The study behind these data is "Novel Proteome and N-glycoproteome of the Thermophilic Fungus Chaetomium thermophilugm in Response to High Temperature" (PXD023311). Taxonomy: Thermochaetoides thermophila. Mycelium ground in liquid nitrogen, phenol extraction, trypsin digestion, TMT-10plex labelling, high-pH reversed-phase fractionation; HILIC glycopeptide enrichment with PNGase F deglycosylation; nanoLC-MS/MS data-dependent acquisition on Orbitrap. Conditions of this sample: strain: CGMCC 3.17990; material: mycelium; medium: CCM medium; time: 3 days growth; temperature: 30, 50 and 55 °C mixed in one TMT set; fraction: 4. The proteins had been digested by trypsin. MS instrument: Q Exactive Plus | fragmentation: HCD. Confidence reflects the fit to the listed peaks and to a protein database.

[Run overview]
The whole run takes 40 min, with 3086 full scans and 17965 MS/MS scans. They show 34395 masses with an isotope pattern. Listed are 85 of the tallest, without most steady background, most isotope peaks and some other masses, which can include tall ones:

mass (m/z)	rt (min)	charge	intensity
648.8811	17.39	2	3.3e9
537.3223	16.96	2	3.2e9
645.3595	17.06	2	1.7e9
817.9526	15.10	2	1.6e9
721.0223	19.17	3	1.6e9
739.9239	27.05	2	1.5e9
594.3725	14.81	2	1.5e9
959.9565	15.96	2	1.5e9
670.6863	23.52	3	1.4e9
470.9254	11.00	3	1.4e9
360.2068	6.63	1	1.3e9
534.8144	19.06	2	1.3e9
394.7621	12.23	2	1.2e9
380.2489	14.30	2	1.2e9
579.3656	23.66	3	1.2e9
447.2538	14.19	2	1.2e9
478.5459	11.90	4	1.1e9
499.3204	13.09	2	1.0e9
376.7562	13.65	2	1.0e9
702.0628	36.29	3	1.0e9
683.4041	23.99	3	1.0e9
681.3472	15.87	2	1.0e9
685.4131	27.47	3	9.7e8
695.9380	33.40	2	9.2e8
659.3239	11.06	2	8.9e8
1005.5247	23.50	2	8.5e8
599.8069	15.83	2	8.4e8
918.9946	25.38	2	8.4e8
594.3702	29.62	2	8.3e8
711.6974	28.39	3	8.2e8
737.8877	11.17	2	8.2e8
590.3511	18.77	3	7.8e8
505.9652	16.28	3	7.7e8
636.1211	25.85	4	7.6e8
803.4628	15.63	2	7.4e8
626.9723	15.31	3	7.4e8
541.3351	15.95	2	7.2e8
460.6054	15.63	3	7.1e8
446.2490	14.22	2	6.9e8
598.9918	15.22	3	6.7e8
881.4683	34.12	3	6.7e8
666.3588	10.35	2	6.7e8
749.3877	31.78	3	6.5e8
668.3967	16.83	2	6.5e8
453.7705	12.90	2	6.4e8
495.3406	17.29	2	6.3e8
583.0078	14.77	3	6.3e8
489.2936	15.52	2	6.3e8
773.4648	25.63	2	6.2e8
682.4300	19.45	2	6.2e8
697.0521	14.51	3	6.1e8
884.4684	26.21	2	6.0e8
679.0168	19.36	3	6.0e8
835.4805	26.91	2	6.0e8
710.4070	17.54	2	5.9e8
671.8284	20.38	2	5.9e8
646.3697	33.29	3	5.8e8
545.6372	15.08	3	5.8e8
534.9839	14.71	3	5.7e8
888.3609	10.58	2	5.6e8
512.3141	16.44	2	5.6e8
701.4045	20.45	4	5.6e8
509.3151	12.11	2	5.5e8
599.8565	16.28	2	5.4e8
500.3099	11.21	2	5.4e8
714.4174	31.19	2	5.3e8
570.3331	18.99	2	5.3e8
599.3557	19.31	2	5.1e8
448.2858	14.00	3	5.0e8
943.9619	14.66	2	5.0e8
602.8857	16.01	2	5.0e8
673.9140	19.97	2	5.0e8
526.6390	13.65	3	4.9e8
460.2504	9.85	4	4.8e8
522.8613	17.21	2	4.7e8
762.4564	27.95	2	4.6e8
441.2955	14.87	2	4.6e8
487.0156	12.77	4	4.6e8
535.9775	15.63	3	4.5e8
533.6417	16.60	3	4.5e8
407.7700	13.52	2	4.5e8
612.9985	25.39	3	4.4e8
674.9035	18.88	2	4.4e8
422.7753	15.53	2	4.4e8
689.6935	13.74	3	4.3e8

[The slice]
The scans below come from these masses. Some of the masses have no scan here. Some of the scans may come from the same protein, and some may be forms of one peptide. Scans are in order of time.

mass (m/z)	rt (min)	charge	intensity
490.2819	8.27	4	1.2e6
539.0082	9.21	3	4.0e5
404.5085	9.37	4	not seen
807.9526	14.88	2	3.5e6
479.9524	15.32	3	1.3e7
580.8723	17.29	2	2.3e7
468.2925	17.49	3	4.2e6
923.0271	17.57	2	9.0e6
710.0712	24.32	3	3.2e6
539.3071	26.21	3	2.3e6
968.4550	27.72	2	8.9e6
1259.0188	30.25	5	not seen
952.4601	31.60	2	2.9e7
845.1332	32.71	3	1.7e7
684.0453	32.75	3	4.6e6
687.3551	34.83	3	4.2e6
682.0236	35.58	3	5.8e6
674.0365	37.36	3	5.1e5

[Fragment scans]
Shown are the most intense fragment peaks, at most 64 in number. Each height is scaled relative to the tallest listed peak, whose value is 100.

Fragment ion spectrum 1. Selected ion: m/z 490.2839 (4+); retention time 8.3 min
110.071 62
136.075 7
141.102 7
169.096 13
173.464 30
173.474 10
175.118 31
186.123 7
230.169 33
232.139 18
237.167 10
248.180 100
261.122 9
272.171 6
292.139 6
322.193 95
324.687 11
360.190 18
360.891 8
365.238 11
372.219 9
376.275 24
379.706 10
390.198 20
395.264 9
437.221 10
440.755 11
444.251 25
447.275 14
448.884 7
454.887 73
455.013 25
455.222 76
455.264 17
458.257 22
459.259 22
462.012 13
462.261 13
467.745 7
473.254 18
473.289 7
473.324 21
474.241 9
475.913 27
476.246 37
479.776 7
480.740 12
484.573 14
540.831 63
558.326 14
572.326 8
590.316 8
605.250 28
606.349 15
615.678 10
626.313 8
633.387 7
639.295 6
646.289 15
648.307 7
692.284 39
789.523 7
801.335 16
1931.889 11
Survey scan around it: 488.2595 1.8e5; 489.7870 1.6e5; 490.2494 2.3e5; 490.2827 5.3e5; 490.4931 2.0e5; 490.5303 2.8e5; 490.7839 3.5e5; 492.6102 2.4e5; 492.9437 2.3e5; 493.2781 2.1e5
Annotated peaks: nothing assigned
Possible identities: unknown

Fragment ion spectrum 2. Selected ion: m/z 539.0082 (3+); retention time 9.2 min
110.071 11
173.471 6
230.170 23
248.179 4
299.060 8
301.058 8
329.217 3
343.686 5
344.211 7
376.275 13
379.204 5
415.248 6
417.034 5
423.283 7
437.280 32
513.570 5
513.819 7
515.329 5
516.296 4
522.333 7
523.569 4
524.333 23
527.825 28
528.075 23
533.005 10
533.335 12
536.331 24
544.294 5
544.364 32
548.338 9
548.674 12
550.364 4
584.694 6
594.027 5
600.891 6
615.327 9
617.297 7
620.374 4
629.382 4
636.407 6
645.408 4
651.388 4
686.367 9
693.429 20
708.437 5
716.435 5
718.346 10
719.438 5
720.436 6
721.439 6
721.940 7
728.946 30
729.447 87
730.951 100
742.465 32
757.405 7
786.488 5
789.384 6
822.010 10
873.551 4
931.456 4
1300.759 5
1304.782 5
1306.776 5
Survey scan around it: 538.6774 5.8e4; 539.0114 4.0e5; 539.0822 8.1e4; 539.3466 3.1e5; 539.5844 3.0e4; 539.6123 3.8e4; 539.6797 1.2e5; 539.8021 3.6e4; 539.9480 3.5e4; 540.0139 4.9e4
Annotated peaks:
ion	m/z
y1 +K[TMT6plex]	376.275
y3 +PA	544.364
y4 +T	645.408
y5 +P	742.465
y6++ +K[TMT6plex]	550.364
y7++ +T	600.891
y8++ +A	636.407
b1 +[TMT6plex]-N	344.211
b2 +A	415.248
b3 +T	516.296
b4 +K[TMT6plex]	873.551
b4++	437.280
b6++ +PT	536.331
b8++ +PA	620.374
precursor-H2O+++	533.005
precursor-NH3+++	533.335
cleaved tag	230.170
Possible identities: {"[TMT6plex]-NATK[TMT6plex]PTPAK[TMT6plex]": "high, 99%"}

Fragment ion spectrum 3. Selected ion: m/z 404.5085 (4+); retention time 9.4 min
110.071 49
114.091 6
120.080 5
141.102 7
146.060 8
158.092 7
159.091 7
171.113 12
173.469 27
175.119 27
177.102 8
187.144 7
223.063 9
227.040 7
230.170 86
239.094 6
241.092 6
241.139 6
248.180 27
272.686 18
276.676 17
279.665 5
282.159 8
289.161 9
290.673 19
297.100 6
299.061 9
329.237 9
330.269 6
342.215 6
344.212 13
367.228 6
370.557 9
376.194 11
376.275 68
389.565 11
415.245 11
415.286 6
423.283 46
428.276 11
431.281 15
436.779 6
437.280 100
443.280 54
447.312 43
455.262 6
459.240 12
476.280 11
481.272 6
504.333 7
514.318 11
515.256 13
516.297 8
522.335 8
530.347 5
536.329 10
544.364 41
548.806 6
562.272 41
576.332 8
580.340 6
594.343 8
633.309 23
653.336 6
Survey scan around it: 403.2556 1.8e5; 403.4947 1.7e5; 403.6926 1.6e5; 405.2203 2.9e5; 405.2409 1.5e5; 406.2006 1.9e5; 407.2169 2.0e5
Same neutral mass as scan 2, at another charge and at about the same time. Recurring here: that scan's b1, b2, b3, b4++, b6++, y1 and y3.
Annotated peaks:
ion	m/z
y1 +K[TMT6plex]	376.275
y2 +A	447.312
y3 +P	544.364
y3++	272.686
b1 +[TMT6plex]-N	344.212
b2 +A	415.245
b3 +T	516.297
b4++ +K[TMT6plex]	437.280
b6++ +PT	536.329
b4-H2O++	428.276
internal-ATK[TMT6plex]	530.347
cleaved tag	230.170
Possible identities: {"[TMT6plex]-NATK[TMT6plex]PTPAK[TMT6plex]": "high, 99%"}

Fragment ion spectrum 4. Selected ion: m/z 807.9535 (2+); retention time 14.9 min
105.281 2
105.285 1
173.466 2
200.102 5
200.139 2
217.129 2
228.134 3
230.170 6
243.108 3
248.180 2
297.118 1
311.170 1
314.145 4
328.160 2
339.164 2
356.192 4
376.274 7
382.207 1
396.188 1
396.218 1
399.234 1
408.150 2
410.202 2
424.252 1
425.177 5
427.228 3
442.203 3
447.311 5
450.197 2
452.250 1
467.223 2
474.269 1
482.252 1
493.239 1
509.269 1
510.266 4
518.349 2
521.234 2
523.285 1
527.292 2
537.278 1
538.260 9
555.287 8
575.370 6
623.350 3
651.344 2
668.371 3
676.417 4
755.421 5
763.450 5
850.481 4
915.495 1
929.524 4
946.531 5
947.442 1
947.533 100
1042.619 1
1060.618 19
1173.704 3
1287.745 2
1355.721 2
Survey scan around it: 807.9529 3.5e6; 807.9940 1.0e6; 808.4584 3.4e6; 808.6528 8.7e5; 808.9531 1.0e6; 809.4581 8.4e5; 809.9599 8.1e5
Annotated peaks:
ion	m/z
y1 +K[TMT6plex]	376.274
y2 +A	447.311
y3 +A	518.349
y4 +G	575.370
y5 +T	676.417
y6 +S	763.450
y7 +S	850.481
y8 +P	947.533
y8++	474.269
y9 +I	1060.618
y10 +I	1173.704
y11 +N	1287.745
b3 +GAA	200.102
b4 +Q	328.160
b5 +N	442.203
b6 +I	555.287
b7 +I	668.371
y8-H2O	929.524
b5-NH3	425.177
b6-H2O	537.278
b6-NH3	538.260
b7-NH3	651.344
a6	527.292
internal-NI-CO	200.139
internal-NI	228.134
internal-QN	243.108
internal-AQN	314.145
internal-QNI	356.192
internal-AQNI	427.228
cleaved tag	230.170
Possible identities: {"GAAQNIIPSSTGAAK[TMT6plex]": "high, 99%"}

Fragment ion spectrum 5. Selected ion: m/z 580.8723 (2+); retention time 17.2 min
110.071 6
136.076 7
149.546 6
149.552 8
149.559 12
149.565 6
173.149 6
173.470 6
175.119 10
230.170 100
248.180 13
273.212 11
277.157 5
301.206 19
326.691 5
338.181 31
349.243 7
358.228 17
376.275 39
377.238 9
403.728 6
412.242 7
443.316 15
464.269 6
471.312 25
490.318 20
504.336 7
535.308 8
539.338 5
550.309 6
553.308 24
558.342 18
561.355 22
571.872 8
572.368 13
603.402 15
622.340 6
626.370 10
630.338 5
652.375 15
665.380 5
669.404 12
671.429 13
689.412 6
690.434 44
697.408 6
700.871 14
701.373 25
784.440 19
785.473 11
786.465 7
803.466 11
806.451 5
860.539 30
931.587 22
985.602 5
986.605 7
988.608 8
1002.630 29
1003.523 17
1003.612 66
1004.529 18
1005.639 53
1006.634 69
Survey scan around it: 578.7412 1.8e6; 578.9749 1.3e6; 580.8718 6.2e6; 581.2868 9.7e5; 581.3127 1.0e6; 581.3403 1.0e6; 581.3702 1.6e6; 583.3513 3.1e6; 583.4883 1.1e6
Annotated peaks:
ion	m/z
y1 +K[TMT6plex]	376.275
y2 +N	490.318
y3 +L	603.402
y4 +S	690.434
y6 +GI	860.539
b1 +[TMT6plex]-A	301.206
b2 +G	358.228
b3 +I	471.312
b4 +S	558.342
b5 +L	671.429
b6 +N	785.473
a1	273.212
a3	443.316
precursor-H2O++	571.872
cleaved tag	230.170
Possible identities: {"[TMT6plex]-AGISLNK[TMT6plex]": "high, 99%"}

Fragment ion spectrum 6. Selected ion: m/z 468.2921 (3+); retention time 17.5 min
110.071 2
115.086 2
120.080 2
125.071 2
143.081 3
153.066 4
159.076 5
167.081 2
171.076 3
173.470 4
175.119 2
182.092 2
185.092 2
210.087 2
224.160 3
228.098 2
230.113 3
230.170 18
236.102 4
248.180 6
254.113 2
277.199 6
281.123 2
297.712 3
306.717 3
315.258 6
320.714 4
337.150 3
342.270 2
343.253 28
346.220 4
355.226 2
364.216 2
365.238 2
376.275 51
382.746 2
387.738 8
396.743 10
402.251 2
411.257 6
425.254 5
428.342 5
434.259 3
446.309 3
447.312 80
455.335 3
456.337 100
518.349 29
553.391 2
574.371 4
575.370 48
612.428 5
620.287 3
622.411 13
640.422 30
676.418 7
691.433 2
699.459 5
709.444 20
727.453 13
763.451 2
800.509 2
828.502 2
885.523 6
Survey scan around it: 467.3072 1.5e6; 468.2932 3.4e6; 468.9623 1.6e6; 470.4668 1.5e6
Compared with scan 4, the neutral mass is about 212.04 Da lighter. Shared peaks include scan 4's y1, y2, y3, y4, y5 and y6. Moved by the same mass: that scan's b6 to 343.253 (b1 here), b7 to 456.337 (b2 here).
Annotated peaks:
ion	m/z
y1 +K[TMT6plex]	376.275
y2 +A	447.312
y2++	224.160
y3 +A	518.349
y4 +G	575.370
y5 +T	676.418
y6 +S	763.451
b1 +[TMT6plex]-I	343.253
b2 +I	456.337
b3 +P	553.391
b4 +S	640.422
b5 +S	727.453
b6 +T	828.502
b7 +G	885.523
b4-H2O	622.411
b5-H2O	709.444
a1	315.258
a2	428.342
a4	612.428
a5	699.459
a6	800.509
internal-AA-CO	115.086
internal-AA	143.081
internal-TG	159.076
internal-PS-H2O	167.081
internal-PS	185.092
internal-TGA	230.113
cleaved tag	230.170
Possible identities: {"[TMT6plex]-IIPSSTGAAK[TMT6plex]": "high, 99%"}

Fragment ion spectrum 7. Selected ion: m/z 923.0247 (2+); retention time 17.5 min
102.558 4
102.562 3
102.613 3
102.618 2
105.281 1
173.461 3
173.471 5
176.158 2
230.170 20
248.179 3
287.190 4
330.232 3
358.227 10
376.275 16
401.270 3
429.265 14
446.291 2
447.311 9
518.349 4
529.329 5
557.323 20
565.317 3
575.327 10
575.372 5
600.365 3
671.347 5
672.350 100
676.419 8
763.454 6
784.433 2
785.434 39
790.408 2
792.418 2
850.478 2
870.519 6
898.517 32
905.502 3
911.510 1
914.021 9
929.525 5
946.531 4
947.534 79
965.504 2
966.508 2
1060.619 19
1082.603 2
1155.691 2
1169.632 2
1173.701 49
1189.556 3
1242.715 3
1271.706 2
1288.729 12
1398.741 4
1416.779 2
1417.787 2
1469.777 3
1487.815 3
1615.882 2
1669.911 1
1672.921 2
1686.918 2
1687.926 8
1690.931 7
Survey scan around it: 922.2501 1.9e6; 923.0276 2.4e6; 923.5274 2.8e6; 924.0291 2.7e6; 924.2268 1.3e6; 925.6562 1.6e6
Against scan 4, the neutral mass is about 230.14 Da heavier. Recurring here: scan 4's y3, y4, y5, y6, y7, y8, y9 and y10. Shifted by that mass: that scan's b5 to 672.350, b6 to 785.434, b7 to 898.517.
Annotated peaks:
ion	m/z
y1 +K[TMT6plex]	376.275
y2 +A	447.311
y3 +A	518.349
y4 +G	575.372
y5 +T	676.419
y6 +S	763.454
y7 +S	850.478
y8 +P	947.534
y9 +I	1060.619
y10 +I	1173.701
y11 +N[Deamidated]	1288.729
y12 +Q	1416.779
y13 +A	1487.815
b1 +[TMT6plex]-G	287.190
b2 +A	358.227
b3 +A	429.265
b4 +Q	557.323
b5 +N[Deamidated]	672.350
b6 +I	785.434
b7 +I	898.517
b9 +PS	1082.603
b10 +S	1169.632
b13 +TGA	1398.741
b14 +A	1469.777
y8-H2O	929.525
y10-H2O	1155.691
y11-NH3	1271.706
a2	330.232
a3	401.270
a4	529.329
a7	870.519
precursor-H2O++	914.021
cleaved tag	230.170
y12 isotope	1417.787
Possible identities: {"[TMT6plex]-GAAQN[Deamidated]IIPSSTGAAK[TMT6plex]": "high, 99%"}

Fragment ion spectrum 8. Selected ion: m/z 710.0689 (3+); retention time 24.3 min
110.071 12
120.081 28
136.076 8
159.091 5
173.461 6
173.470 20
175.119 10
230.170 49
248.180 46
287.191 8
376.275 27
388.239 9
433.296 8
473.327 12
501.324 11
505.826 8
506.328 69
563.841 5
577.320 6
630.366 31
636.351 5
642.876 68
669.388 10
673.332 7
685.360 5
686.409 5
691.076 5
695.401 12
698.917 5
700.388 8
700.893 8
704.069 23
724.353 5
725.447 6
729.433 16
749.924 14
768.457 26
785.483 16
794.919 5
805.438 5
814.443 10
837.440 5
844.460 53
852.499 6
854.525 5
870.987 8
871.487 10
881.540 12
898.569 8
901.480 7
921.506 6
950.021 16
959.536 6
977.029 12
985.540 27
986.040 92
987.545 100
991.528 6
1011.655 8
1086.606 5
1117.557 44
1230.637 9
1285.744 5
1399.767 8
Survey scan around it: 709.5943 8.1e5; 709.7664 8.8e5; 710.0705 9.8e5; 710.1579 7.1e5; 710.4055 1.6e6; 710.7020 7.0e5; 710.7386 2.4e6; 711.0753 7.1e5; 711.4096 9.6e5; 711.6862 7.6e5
Annotated peaks:
ion	m/z
y1 +R	175.119
y4 +N[Ammonia-loss]GK[TMT6plex]	686.409
y5 +V	785.483
y6 +I	898.569
y7 +L	1011.655
y7++	506.328
y8++ +D	563.841
y10++ +GT	642.876
y11 +D	1399.767
y11++	700.388
y12++ +V	749.924
y13++ +E	814.443
y14++ +I	870.987
y15++ +T	921.506
b1 +[TMT6plex]-G	287.191
b2 +T	388.239
b3 +I	501.324
b4 +E	630.366
b5 +V	729.433
b6 +D	844.460
b7 +G	901.480
b9 +TD	1117.557
b10 +L	1230.637
y4-NH3	669.388
y5-NH3	768.457
y6-NH3	881.540
y13-H2O++	805.438
a3	473.327
precursor-H2O+++	704.069
cleaved tag	230.170
y11++ isotope	700.893
y14++ isotope	871.487
Possible identities: {"[TMT6plex]-GTIEVDGTDLIVN[Ammonia-loss]GK[TMT6plex]R": "medium, 75%"}

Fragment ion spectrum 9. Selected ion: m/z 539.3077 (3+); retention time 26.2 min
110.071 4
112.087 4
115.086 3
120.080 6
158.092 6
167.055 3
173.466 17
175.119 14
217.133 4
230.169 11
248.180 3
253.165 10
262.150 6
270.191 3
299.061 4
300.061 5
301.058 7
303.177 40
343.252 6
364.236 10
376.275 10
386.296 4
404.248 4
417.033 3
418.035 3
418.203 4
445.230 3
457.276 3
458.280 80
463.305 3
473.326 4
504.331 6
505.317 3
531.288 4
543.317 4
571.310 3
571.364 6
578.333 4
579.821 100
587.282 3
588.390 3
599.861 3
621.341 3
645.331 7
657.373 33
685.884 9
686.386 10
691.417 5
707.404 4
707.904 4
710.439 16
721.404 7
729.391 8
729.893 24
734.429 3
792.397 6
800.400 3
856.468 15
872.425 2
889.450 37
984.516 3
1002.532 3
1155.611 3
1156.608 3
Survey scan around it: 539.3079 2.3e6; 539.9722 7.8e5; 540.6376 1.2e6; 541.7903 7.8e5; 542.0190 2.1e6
Annotated peaks:
ion	m/z
y1 +R	175.119
y3 +GA	303.177
y4 +D	418.203
y5 +L	531.288
y6 +N	645.331
y7 +F	792.397
y8 +P	889.450
y8++	445.230
y10++ +LR	579.821
b1 +[TMT6plex]-L	343.252
b2 +D	458.280
b3 +L	571.364
b4++ +R	364.236
b7++ +PFN	543.317
b8++ +L	599.861
b9++ +D	657.373
b10++ +G	685.884
b11++ +A	721.404
y1-NH3	158.092
y8-NH3	872.425
y10-NH3++	571.310
b4-NH3	710.439
b5-NH3++	404.248
internal-LR	270.191
internal-PFNLD	587.282
imm. R-NH3	112.087
imm. F	120.080
cleaved tag	230.169
b10++ isotope	686.386
Possible identities: {"[TMT6plex]-LDLRPFNLDGAR": "high, 99%"}

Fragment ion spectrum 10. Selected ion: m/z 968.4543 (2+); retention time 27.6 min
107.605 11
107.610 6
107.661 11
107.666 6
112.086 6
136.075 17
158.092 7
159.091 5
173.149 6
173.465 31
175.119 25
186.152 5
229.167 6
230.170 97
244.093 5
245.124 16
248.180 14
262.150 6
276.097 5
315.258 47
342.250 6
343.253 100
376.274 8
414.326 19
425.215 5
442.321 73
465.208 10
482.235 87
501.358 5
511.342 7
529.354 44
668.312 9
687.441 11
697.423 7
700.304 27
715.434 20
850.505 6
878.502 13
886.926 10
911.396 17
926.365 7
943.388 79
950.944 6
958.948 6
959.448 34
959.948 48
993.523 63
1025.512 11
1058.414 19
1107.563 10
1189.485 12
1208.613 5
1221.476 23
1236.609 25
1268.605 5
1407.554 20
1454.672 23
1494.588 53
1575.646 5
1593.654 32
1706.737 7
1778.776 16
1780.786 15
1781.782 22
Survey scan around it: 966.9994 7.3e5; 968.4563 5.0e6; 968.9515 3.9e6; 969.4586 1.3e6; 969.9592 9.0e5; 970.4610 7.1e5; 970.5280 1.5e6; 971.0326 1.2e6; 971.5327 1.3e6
Annotated peaks:
ion	m/z
y1 +R	175.119
y2 +S	262.150
y3 +Y	425.215
y4 +G	482.235
y5 +W[Dioxidation]	700.304
y7 +NE	943.388
y8 +D	1058.414
y9 +Y	1221.476
y10 +W	1407.554
y11 +S	1494.588
y12 +V	1593.654
b1 +[TMT6plex]-L	343.253
b2 +V	442.321
b3 +S	529.354
b4 +W	715.434
b5 +Y	878.502
b6 +D	993.523
b7 +N	1107.563
b8 +E	1236.609
b9 +W[Dioxidation]	1454.672
y1-NH3	158.092
y2-NH3	245.124
y4-NH3	465.208
y7-NH3	926.365
y12-H2O	1575.646
b3-H2O	511.342
b4-H2O	697.423
a1	315.258
a2	414.326
a3	501.358
a4	687.441
a5	850.505
a8	1208.613
precursor-H2O++	959.448
precursor-NH3++	959.948
internal-NE	244.093
internal-W[Dioxidation]G	276.097
imm. R-NH3	112.086
imm. Y	136.075
imm. W	159.091
cleaved tag	230.170
Possible identities: {"[TMT6plex]-LVSWYDNEW[Dioxidation]GYSR": "fairly high, 90%"}

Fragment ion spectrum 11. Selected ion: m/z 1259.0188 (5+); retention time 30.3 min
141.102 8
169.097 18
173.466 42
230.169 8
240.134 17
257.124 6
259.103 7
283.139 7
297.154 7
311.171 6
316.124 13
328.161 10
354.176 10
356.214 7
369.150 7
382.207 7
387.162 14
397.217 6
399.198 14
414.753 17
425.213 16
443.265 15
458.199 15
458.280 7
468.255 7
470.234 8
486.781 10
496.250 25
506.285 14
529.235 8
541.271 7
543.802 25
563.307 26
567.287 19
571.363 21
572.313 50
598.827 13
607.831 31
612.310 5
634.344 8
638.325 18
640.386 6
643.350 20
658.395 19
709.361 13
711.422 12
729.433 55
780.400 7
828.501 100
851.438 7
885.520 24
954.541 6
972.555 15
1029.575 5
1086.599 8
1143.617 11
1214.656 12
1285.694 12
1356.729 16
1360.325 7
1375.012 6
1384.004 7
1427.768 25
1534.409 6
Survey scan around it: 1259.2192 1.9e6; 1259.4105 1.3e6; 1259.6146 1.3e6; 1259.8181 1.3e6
Annotated peaks: nothing assigned
Possible identities: none found

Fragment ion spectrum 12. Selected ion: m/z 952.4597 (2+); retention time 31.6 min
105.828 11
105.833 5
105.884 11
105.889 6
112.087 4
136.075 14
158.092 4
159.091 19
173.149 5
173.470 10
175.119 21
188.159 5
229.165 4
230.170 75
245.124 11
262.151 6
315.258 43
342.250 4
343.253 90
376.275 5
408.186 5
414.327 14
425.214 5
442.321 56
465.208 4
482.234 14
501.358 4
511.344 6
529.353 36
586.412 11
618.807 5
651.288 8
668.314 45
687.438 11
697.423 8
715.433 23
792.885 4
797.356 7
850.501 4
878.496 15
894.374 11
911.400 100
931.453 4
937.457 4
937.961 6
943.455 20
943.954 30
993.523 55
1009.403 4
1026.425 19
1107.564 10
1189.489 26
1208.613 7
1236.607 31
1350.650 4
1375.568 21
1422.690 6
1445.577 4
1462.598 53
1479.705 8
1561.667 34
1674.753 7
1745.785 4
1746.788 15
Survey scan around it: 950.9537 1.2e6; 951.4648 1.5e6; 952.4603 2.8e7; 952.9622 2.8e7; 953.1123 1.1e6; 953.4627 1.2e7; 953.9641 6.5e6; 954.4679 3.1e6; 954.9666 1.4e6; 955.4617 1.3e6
Compared with scan 10, the neutral mass is about 31.99 Da lighter. Shared peaks include that scan's b5, b6, b7, b8, y1, y2, y3 and y4. Shifted by that mass: scan 10's b9 to 1422.690, y5 to 668.314, y7 to 911.400, y8 to 1026.425, y9 to 1189.489.
Annotated peaks:
ion	m/z
y1 +R	175.119
y2 +S	262.151
y3 +Y	425.214
y4 +G	482.234
y5 +W	668.314
y6 +E	797.356
y7 +N	911.400
y8 +D	1026.425
y9 +Y	1189.489
y10 +W	1375.568
y11 +S	1462.598
y12 +V	1561.667
b1 +[TMT6plex]-L	343.253
b2 +V	442.321
b3 +S	529.353
b4 +W	715.433
b5 +Y	878.496
b6 +D	993.523
b7 +N	1107.564
b8 +E	1236.607
b9 +W	1422.690
b10 +G	1479.705
y1-NH3	158.092
y2-NH3	245.124
y3-NH3	408.186
y4-NH3	465.208
y5-NH3	651.288
y7-NH3	894.374
y8-NH3	1009.403
y11-NH3	1445.577
b3-H2O	511.344
b4-H2O	697.423
a1	315.258
a2	414.327
a3	501.358
a4	687.438
a5	850.501
a8	1208.613
precursor-H2O++	943.455
precursor-NH3++	943.954
imm. R-NH3	112.087
imm. Y	136.075
imm. W	159.091
cleaved tag	230.170
Possible identities: {"[TMT6plex]-LVSWYDNEWGYSR": "high, 99%"}

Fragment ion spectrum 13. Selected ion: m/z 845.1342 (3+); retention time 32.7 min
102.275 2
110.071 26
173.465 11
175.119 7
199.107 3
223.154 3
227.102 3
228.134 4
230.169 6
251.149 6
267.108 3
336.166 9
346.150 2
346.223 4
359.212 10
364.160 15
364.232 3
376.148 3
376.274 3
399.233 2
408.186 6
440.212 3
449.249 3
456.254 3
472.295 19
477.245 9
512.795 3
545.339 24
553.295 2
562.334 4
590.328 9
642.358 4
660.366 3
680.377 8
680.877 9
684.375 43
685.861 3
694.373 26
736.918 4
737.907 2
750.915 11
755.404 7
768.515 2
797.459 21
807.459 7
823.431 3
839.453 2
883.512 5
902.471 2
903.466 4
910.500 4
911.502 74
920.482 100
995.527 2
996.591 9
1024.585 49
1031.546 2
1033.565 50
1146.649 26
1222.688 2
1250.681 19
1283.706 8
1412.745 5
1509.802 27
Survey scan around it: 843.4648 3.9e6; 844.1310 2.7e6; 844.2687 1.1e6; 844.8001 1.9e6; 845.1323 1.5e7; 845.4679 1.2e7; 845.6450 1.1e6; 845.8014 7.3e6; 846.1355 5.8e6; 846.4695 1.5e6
Annotated peaks:
ion	m/z
y1 +R	175.119
y5	545.339
y6 +D	660.366
y7 +Y	823.431
y8 +P	920.482
y9 +L	1033.565
y10 +L	1146.649
y11 +H	1283.706
y11++	642.358
y12 +E	1412.745
y13 +P	1509.802
y13++	755.404
y18++	1031.546
b1 +[TMT6plex]-E	359.212
b2 +L	472.295
b4 +PD	684.375
b5 +I	797.459
b6 +N	911.502
b7 +I	1024.585
b9 +PE	1250.681
b10++ +H	694.373
b11++ +L	750.915
b12++ +L	807.459
y8-H2O	902.471
b10-NH3++	685.861
a6	883.512
a7	996.591
a9	1222.688
precursor-NH3+++	839.453
internal-PE-CO	199.107
internal-HL-CO	223.154
internal-PE	227.102
internal-IN	228.134
internal-HL	251.149
internal-EH	267.108
internal-PEH-H2O	346.150
internal-PEH	364.160
internal-HLL	364.232
internal-PYD	376.148
internal-PDIN	440.212
internal-IPEH	477.245
internal-PDINI	553.295
internal-PEHLL	590.328
imm. H	110.071
cleaved tag	230.169
Possible identities: {"[TMT6plex]-ELPDINIPEHLLPYDLSVAR": "high, 99%"}

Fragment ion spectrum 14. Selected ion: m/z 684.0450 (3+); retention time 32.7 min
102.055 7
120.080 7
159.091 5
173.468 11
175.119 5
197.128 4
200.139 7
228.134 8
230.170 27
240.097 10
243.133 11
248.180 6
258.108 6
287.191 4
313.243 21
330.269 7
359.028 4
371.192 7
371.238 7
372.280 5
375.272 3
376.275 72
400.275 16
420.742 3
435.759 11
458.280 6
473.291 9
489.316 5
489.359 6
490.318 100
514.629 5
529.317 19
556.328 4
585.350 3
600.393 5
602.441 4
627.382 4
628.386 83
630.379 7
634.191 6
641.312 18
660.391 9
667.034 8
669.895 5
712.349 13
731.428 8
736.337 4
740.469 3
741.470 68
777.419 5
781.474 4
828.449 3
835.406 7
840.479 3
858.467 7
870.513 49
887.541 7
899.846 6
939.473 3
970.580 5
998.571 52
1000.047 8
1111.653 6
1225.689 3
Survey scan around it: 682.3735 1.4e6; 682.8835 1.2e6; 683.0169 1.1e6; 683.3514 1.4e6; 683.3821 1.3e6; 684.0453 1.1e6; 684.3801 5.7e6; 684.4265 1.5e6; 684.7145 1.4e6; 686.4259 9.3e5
Annotated peaks:
ion	m/z
y1 +K[TMT6plex]	376.275
y2 +N	490.318
y3 +C[Trioxidation]	641.312
y4 +A	712.349
y6 +NI	939.473
b2 +[TMT6plex]-VE	458.280
b3 +A	529.317
b4 +V	628.386
b5 +L	741.470
b6 +E	870.513
b7 +Q	998.571
b8 +I	1111.653
b9 +N	1225.689
y2-NH3	473.291
a4	600.393
a7	970.580
internal-IN-CO	200.139
internal-IN	228.134
internal-EQ-H2O	240.097
internal-LE	243.133
internal-EQ	258.108
internal-LEQ	371.192
imm. E	102.055
cleaved tag	230.170
Possible identities: {"[TMT6plex]-VEAVLEQINIAC[Trioxidation]NK[TMT6plex]": "fairly high, 90%"}

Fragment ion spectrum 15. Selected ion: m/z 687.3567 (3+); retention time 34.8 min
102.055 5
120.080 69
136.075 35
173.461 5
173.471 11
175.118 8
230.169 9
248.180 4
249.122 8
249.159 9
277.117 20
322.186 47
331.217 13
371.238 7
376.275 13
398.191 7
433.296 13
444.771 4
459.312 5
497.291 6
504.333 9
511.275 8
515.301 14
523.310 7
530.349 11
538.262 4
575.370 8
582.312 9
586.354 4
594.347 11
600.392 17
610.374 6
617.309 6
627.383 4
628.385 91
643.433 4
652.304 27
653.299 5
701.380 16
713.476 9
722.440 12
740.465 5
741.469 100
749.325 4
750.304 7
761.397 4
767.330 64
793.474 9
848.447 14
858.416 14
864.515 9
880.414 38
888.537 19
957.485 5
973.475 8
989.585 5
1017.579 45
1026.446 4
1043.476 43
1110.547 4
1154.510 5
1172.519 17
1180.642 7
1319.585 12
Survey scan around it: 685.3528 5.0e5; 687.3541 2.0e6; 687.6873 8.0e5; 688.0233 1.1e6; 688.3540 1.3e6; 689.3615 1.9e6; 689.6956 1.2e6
Annotated peaks:
ion	m/z
y1 +K[TMT6plex]	376.275
y2 +M[Oxidation]	523.310
y3 +A	594.347
b3 +[TMT6plex]-AWV	586.354
b4 +D	701.380
b5 +F	848.447
b7 +FD	1110.547
y2-CH4SO	459.312
y3-CH4SO	530.349
y4-CH4SO	643.433
imm. F	120.080
cleaved tag	230.169
Possible identities: {"[TMT6plex]-AWVDFFDDQLAM[Oxidation]K[TMT6plex]": "fairly high, 90%"}
Probably co-isolated: [TMT6plex]-TPSLIFEYINNTDFR (3+), giving y1 175.118, y2 322.186, b3 515.301, y4 538.262, b4 628.385, y5 652.304, b5 741.469, b6 888.537, b7 1017.579, b8 1180.642

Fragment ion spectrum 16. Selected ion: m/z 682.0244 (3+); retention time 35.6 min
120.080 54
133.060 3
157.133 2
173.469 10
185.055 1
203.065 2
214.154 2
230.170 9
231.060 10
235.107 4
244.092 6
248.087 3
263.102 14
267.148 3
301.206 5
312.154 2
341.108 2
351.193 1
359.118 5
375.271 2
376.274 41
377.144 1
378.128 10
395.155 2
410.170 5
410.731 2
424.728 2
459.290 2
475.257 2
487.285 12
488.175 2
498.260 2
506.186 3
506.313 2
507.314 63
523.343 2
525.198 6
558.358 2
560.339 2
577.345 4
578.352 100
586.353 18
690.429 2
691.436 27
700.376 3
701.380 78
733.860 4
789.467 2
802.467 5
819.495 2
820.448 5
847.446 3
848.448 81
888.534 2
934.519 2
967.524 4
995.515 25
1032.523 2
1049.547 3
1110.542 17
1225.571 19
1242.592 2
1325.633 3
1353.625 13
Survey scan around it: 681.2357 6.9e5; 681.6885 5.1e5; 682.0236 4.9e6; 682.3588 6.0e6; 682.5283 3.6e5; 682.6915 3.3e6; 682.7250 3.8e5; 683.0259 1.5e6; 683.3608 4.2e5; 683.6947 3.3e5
Relative to scan 15, this peptide measures about 16.00 Da lighter. Recurring here: that scan's b3, b4, b5, b7 and y1. Shifted by that mass: scan 15's y2 to 507.314, y3 to 578.352.
Annotated peaks:
ion	m/z
y1 +K[TMT6plex]	376.274
y2 +M	507.314
y3 +A	578.352
y4 +L	691.436
y5 +Q	819.495
y6 +D	934.519
y7 +D	1049.547
b1 +[TMT6plex]-A	301.206
b2 +W	487.285
b3 +V	586.353
b4 +D	701.380
b5 +F	848.448
b6 +F	995.515
b7 +D	1110.542
b8 +D	1225.571
b9 +Q	1353.625
y3-H2O	560.339
y5-NH3	802.467
y7-NH3	1032.523
a2	459.290
a3	558.358
a5	820.448
a6	967.524
a9	1325.633
internal-DD-CO	203.065
internal-DD	231.060
internal-DF-CO	235.107
internal-DQ	244.092
internal-DF	263.102
internal-DDQ	359.118
internal-FDD	378.128
internal-DFF	410.170
internal-FDDQ	506.186
internal-DFFD	525.198
imm. F	120.080
cleaved tag	230.170
Possible identities: {"[TMT6plex]-AWVDFFDDQLAMK[TMT6plex]": "high, 99%"}

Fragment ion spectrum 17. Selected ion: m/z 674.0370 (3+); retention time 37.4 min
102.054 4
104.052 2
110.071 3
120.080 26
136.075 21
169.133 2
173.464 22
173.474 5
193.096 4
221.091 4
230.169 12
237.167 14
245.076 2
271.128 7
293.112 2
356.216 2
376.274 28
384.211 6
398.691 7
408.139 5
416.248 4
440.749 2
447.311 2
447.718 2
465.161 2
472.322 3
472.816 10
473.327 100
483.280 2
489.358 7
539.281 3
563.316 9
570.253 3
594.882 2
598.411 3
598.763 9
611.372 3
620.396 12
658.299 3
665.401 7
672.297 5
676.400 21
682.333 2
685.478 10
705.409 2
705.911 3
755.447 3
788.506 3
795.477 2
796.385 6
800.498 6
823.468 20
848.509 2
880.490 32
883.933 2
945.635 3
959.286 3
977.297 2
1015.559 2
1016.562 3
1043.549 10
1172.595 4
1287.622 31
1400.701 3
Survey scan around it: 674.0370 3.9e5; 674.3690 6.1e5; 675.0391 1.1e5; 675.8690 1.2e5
Annotated peaks:
ion	m/z
y1 +K[TMT6plex]	376.274
y2 +P	473.327
y2++	237.167
y3 +F	620.396
y5 +DL	848.509
b1 +[TMT6plex]-W	416.248
b2 +F	563.316
b3 +L	676.400
b4 +F	823.468
b5 +G	880.490
b6 +Y	1043.549
b7 +E	1172.595
b8 +D	1287.622
b9 +L	1400.701
a4	795.477
a6	1015.559
internal-GY-CO	193.096
internal-GY	221.091
internal-ED	245.076
internal-YE	293.112
internal-YED	408.139
internal-GYED	465.161
imm. E	102.054
imm. F	120.080
imm. Y	136.075
cleaved tag	230.169
a6 isotope	1016.562
Possible identities: {"[TMT6plex]-WFLFGYEDLFPK[TMT6plex]": "high, 99%"}

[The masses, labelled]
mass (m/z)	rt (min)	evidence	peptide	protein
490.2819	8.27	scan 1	not assigned	-
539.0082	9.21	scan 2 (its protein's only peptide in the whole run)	[TMT6plex]-NATK[TMT6plex]PTPAK[TMT6plex]	Putative RNA annealing protein (G0RY68) (rests on one peptide)
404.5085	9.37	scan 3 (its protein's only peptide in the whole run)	[TMT6plex]-NATK[TMT6plex]PTPAK[TMT6plex]	Putative RNA annealing protein (G0RY68) (rests on one peptide)
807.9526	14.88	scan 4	GAAQNIIPSSTGAAK[TMT6plex]	Glyceraldehyde-3-phosphate dehydrogenase (G0RXZ8)
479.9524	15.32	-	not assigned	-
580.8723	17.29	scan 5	[TMT6plex]-AGISLNK[TMT6plex]	Glyceraldehyde-3-phosphate dehydrogenase (G0RXZ8)
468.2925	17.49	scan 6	[TMT6plex]-IIPSSTGAAK[TMT6plex]	Glyceraldehyde-3-phosphate dehydrogenase (G0RXZ8)
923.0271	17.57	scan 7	[TMT6plex]-GAAQN[Deamidated]IIPSSTGAAK[TMT6plex]	Glyceraldehyde-3-phosphate dehydrogenase (G0RXZ8)
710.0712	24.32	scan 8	[TMT6plex]-GTIEVDGTDLIVN[Ammonia-loss]GK[TMT6plex]R (uncertain)	Glyceraldehyde-3-phosphate dehydrogenase (G0RXZ8), if the peptide is right
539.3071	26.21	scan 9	[TMT6plex]-LDLRPFNLDGAR	Serine hydroxymethyltransferase (G0S282)
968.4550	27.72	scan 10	[TMT6plex]-LVSWYDNEW[Dioxidation]GYSR	Glyceraldehyde-3-phosphate dehydrogenase (G0RXZ8)
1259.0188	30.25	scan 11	not assigned	-
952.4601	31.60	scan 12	[TMT6plex]-LVSWYDNEWGYSR	Glyceraldehyde-3-phosphate dehydrogenase (G0RXZ8)
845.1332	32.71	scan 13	[TMT6plex]-ELPDINIPEHLLPYDLSVAR	Chitin synthase-like protein (G0SB61)
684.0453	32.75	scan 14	[TMT6plex]-VEAVLEQINIAC[Trioxidation]NK[TMT6plex]	Serine hydroxymethyltransferase (G0S282)
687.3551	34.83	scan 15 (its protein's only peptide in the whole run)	[TMT6plex]-AWVDFFDDQLAM[Oxidation]K[TMT6plex]	MGS207 protein (G0RZI5) (rests on one peptide)
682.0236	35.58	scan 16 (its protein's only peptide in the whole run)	[TMT6plex]-AWVDFFDDQLAMK[TMT6plex]	MGS207 protein (G0RZI5) (rests on one peptide)
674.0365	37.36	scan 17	[TMT6plex]-WFLFGYEDLFPK[TMT6plex]	Chitin synthase-like protein (G0SB61)

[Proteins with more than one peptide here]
- Scans 4, 5, 6, 7, 10 and 12: 4 peptides of Glyceraldehyde-3-phosphate dehydrogenase (CTHT_0004880, G0RXZ8, Chaetomium thermophilum). These scans cover residues 200-214, 298-304 and 309-321 of its 338 residues. Scan 8 may belong here too.
- Scans 9 and 14: 2 peptides of Serine hydroxymethyltransferase (CTHT_0016310, G0S282, Chaetomium thermophilum). These scans cover residues 360-385 of its 487 residues.
- Scans 13 and 17: 2 peptides of Chitin synthase-like protein (CTHT_0049020, G0SB61, Chaetomium thermophilum). These scans cover residues 307-326 and 384-395 of its 834 residues.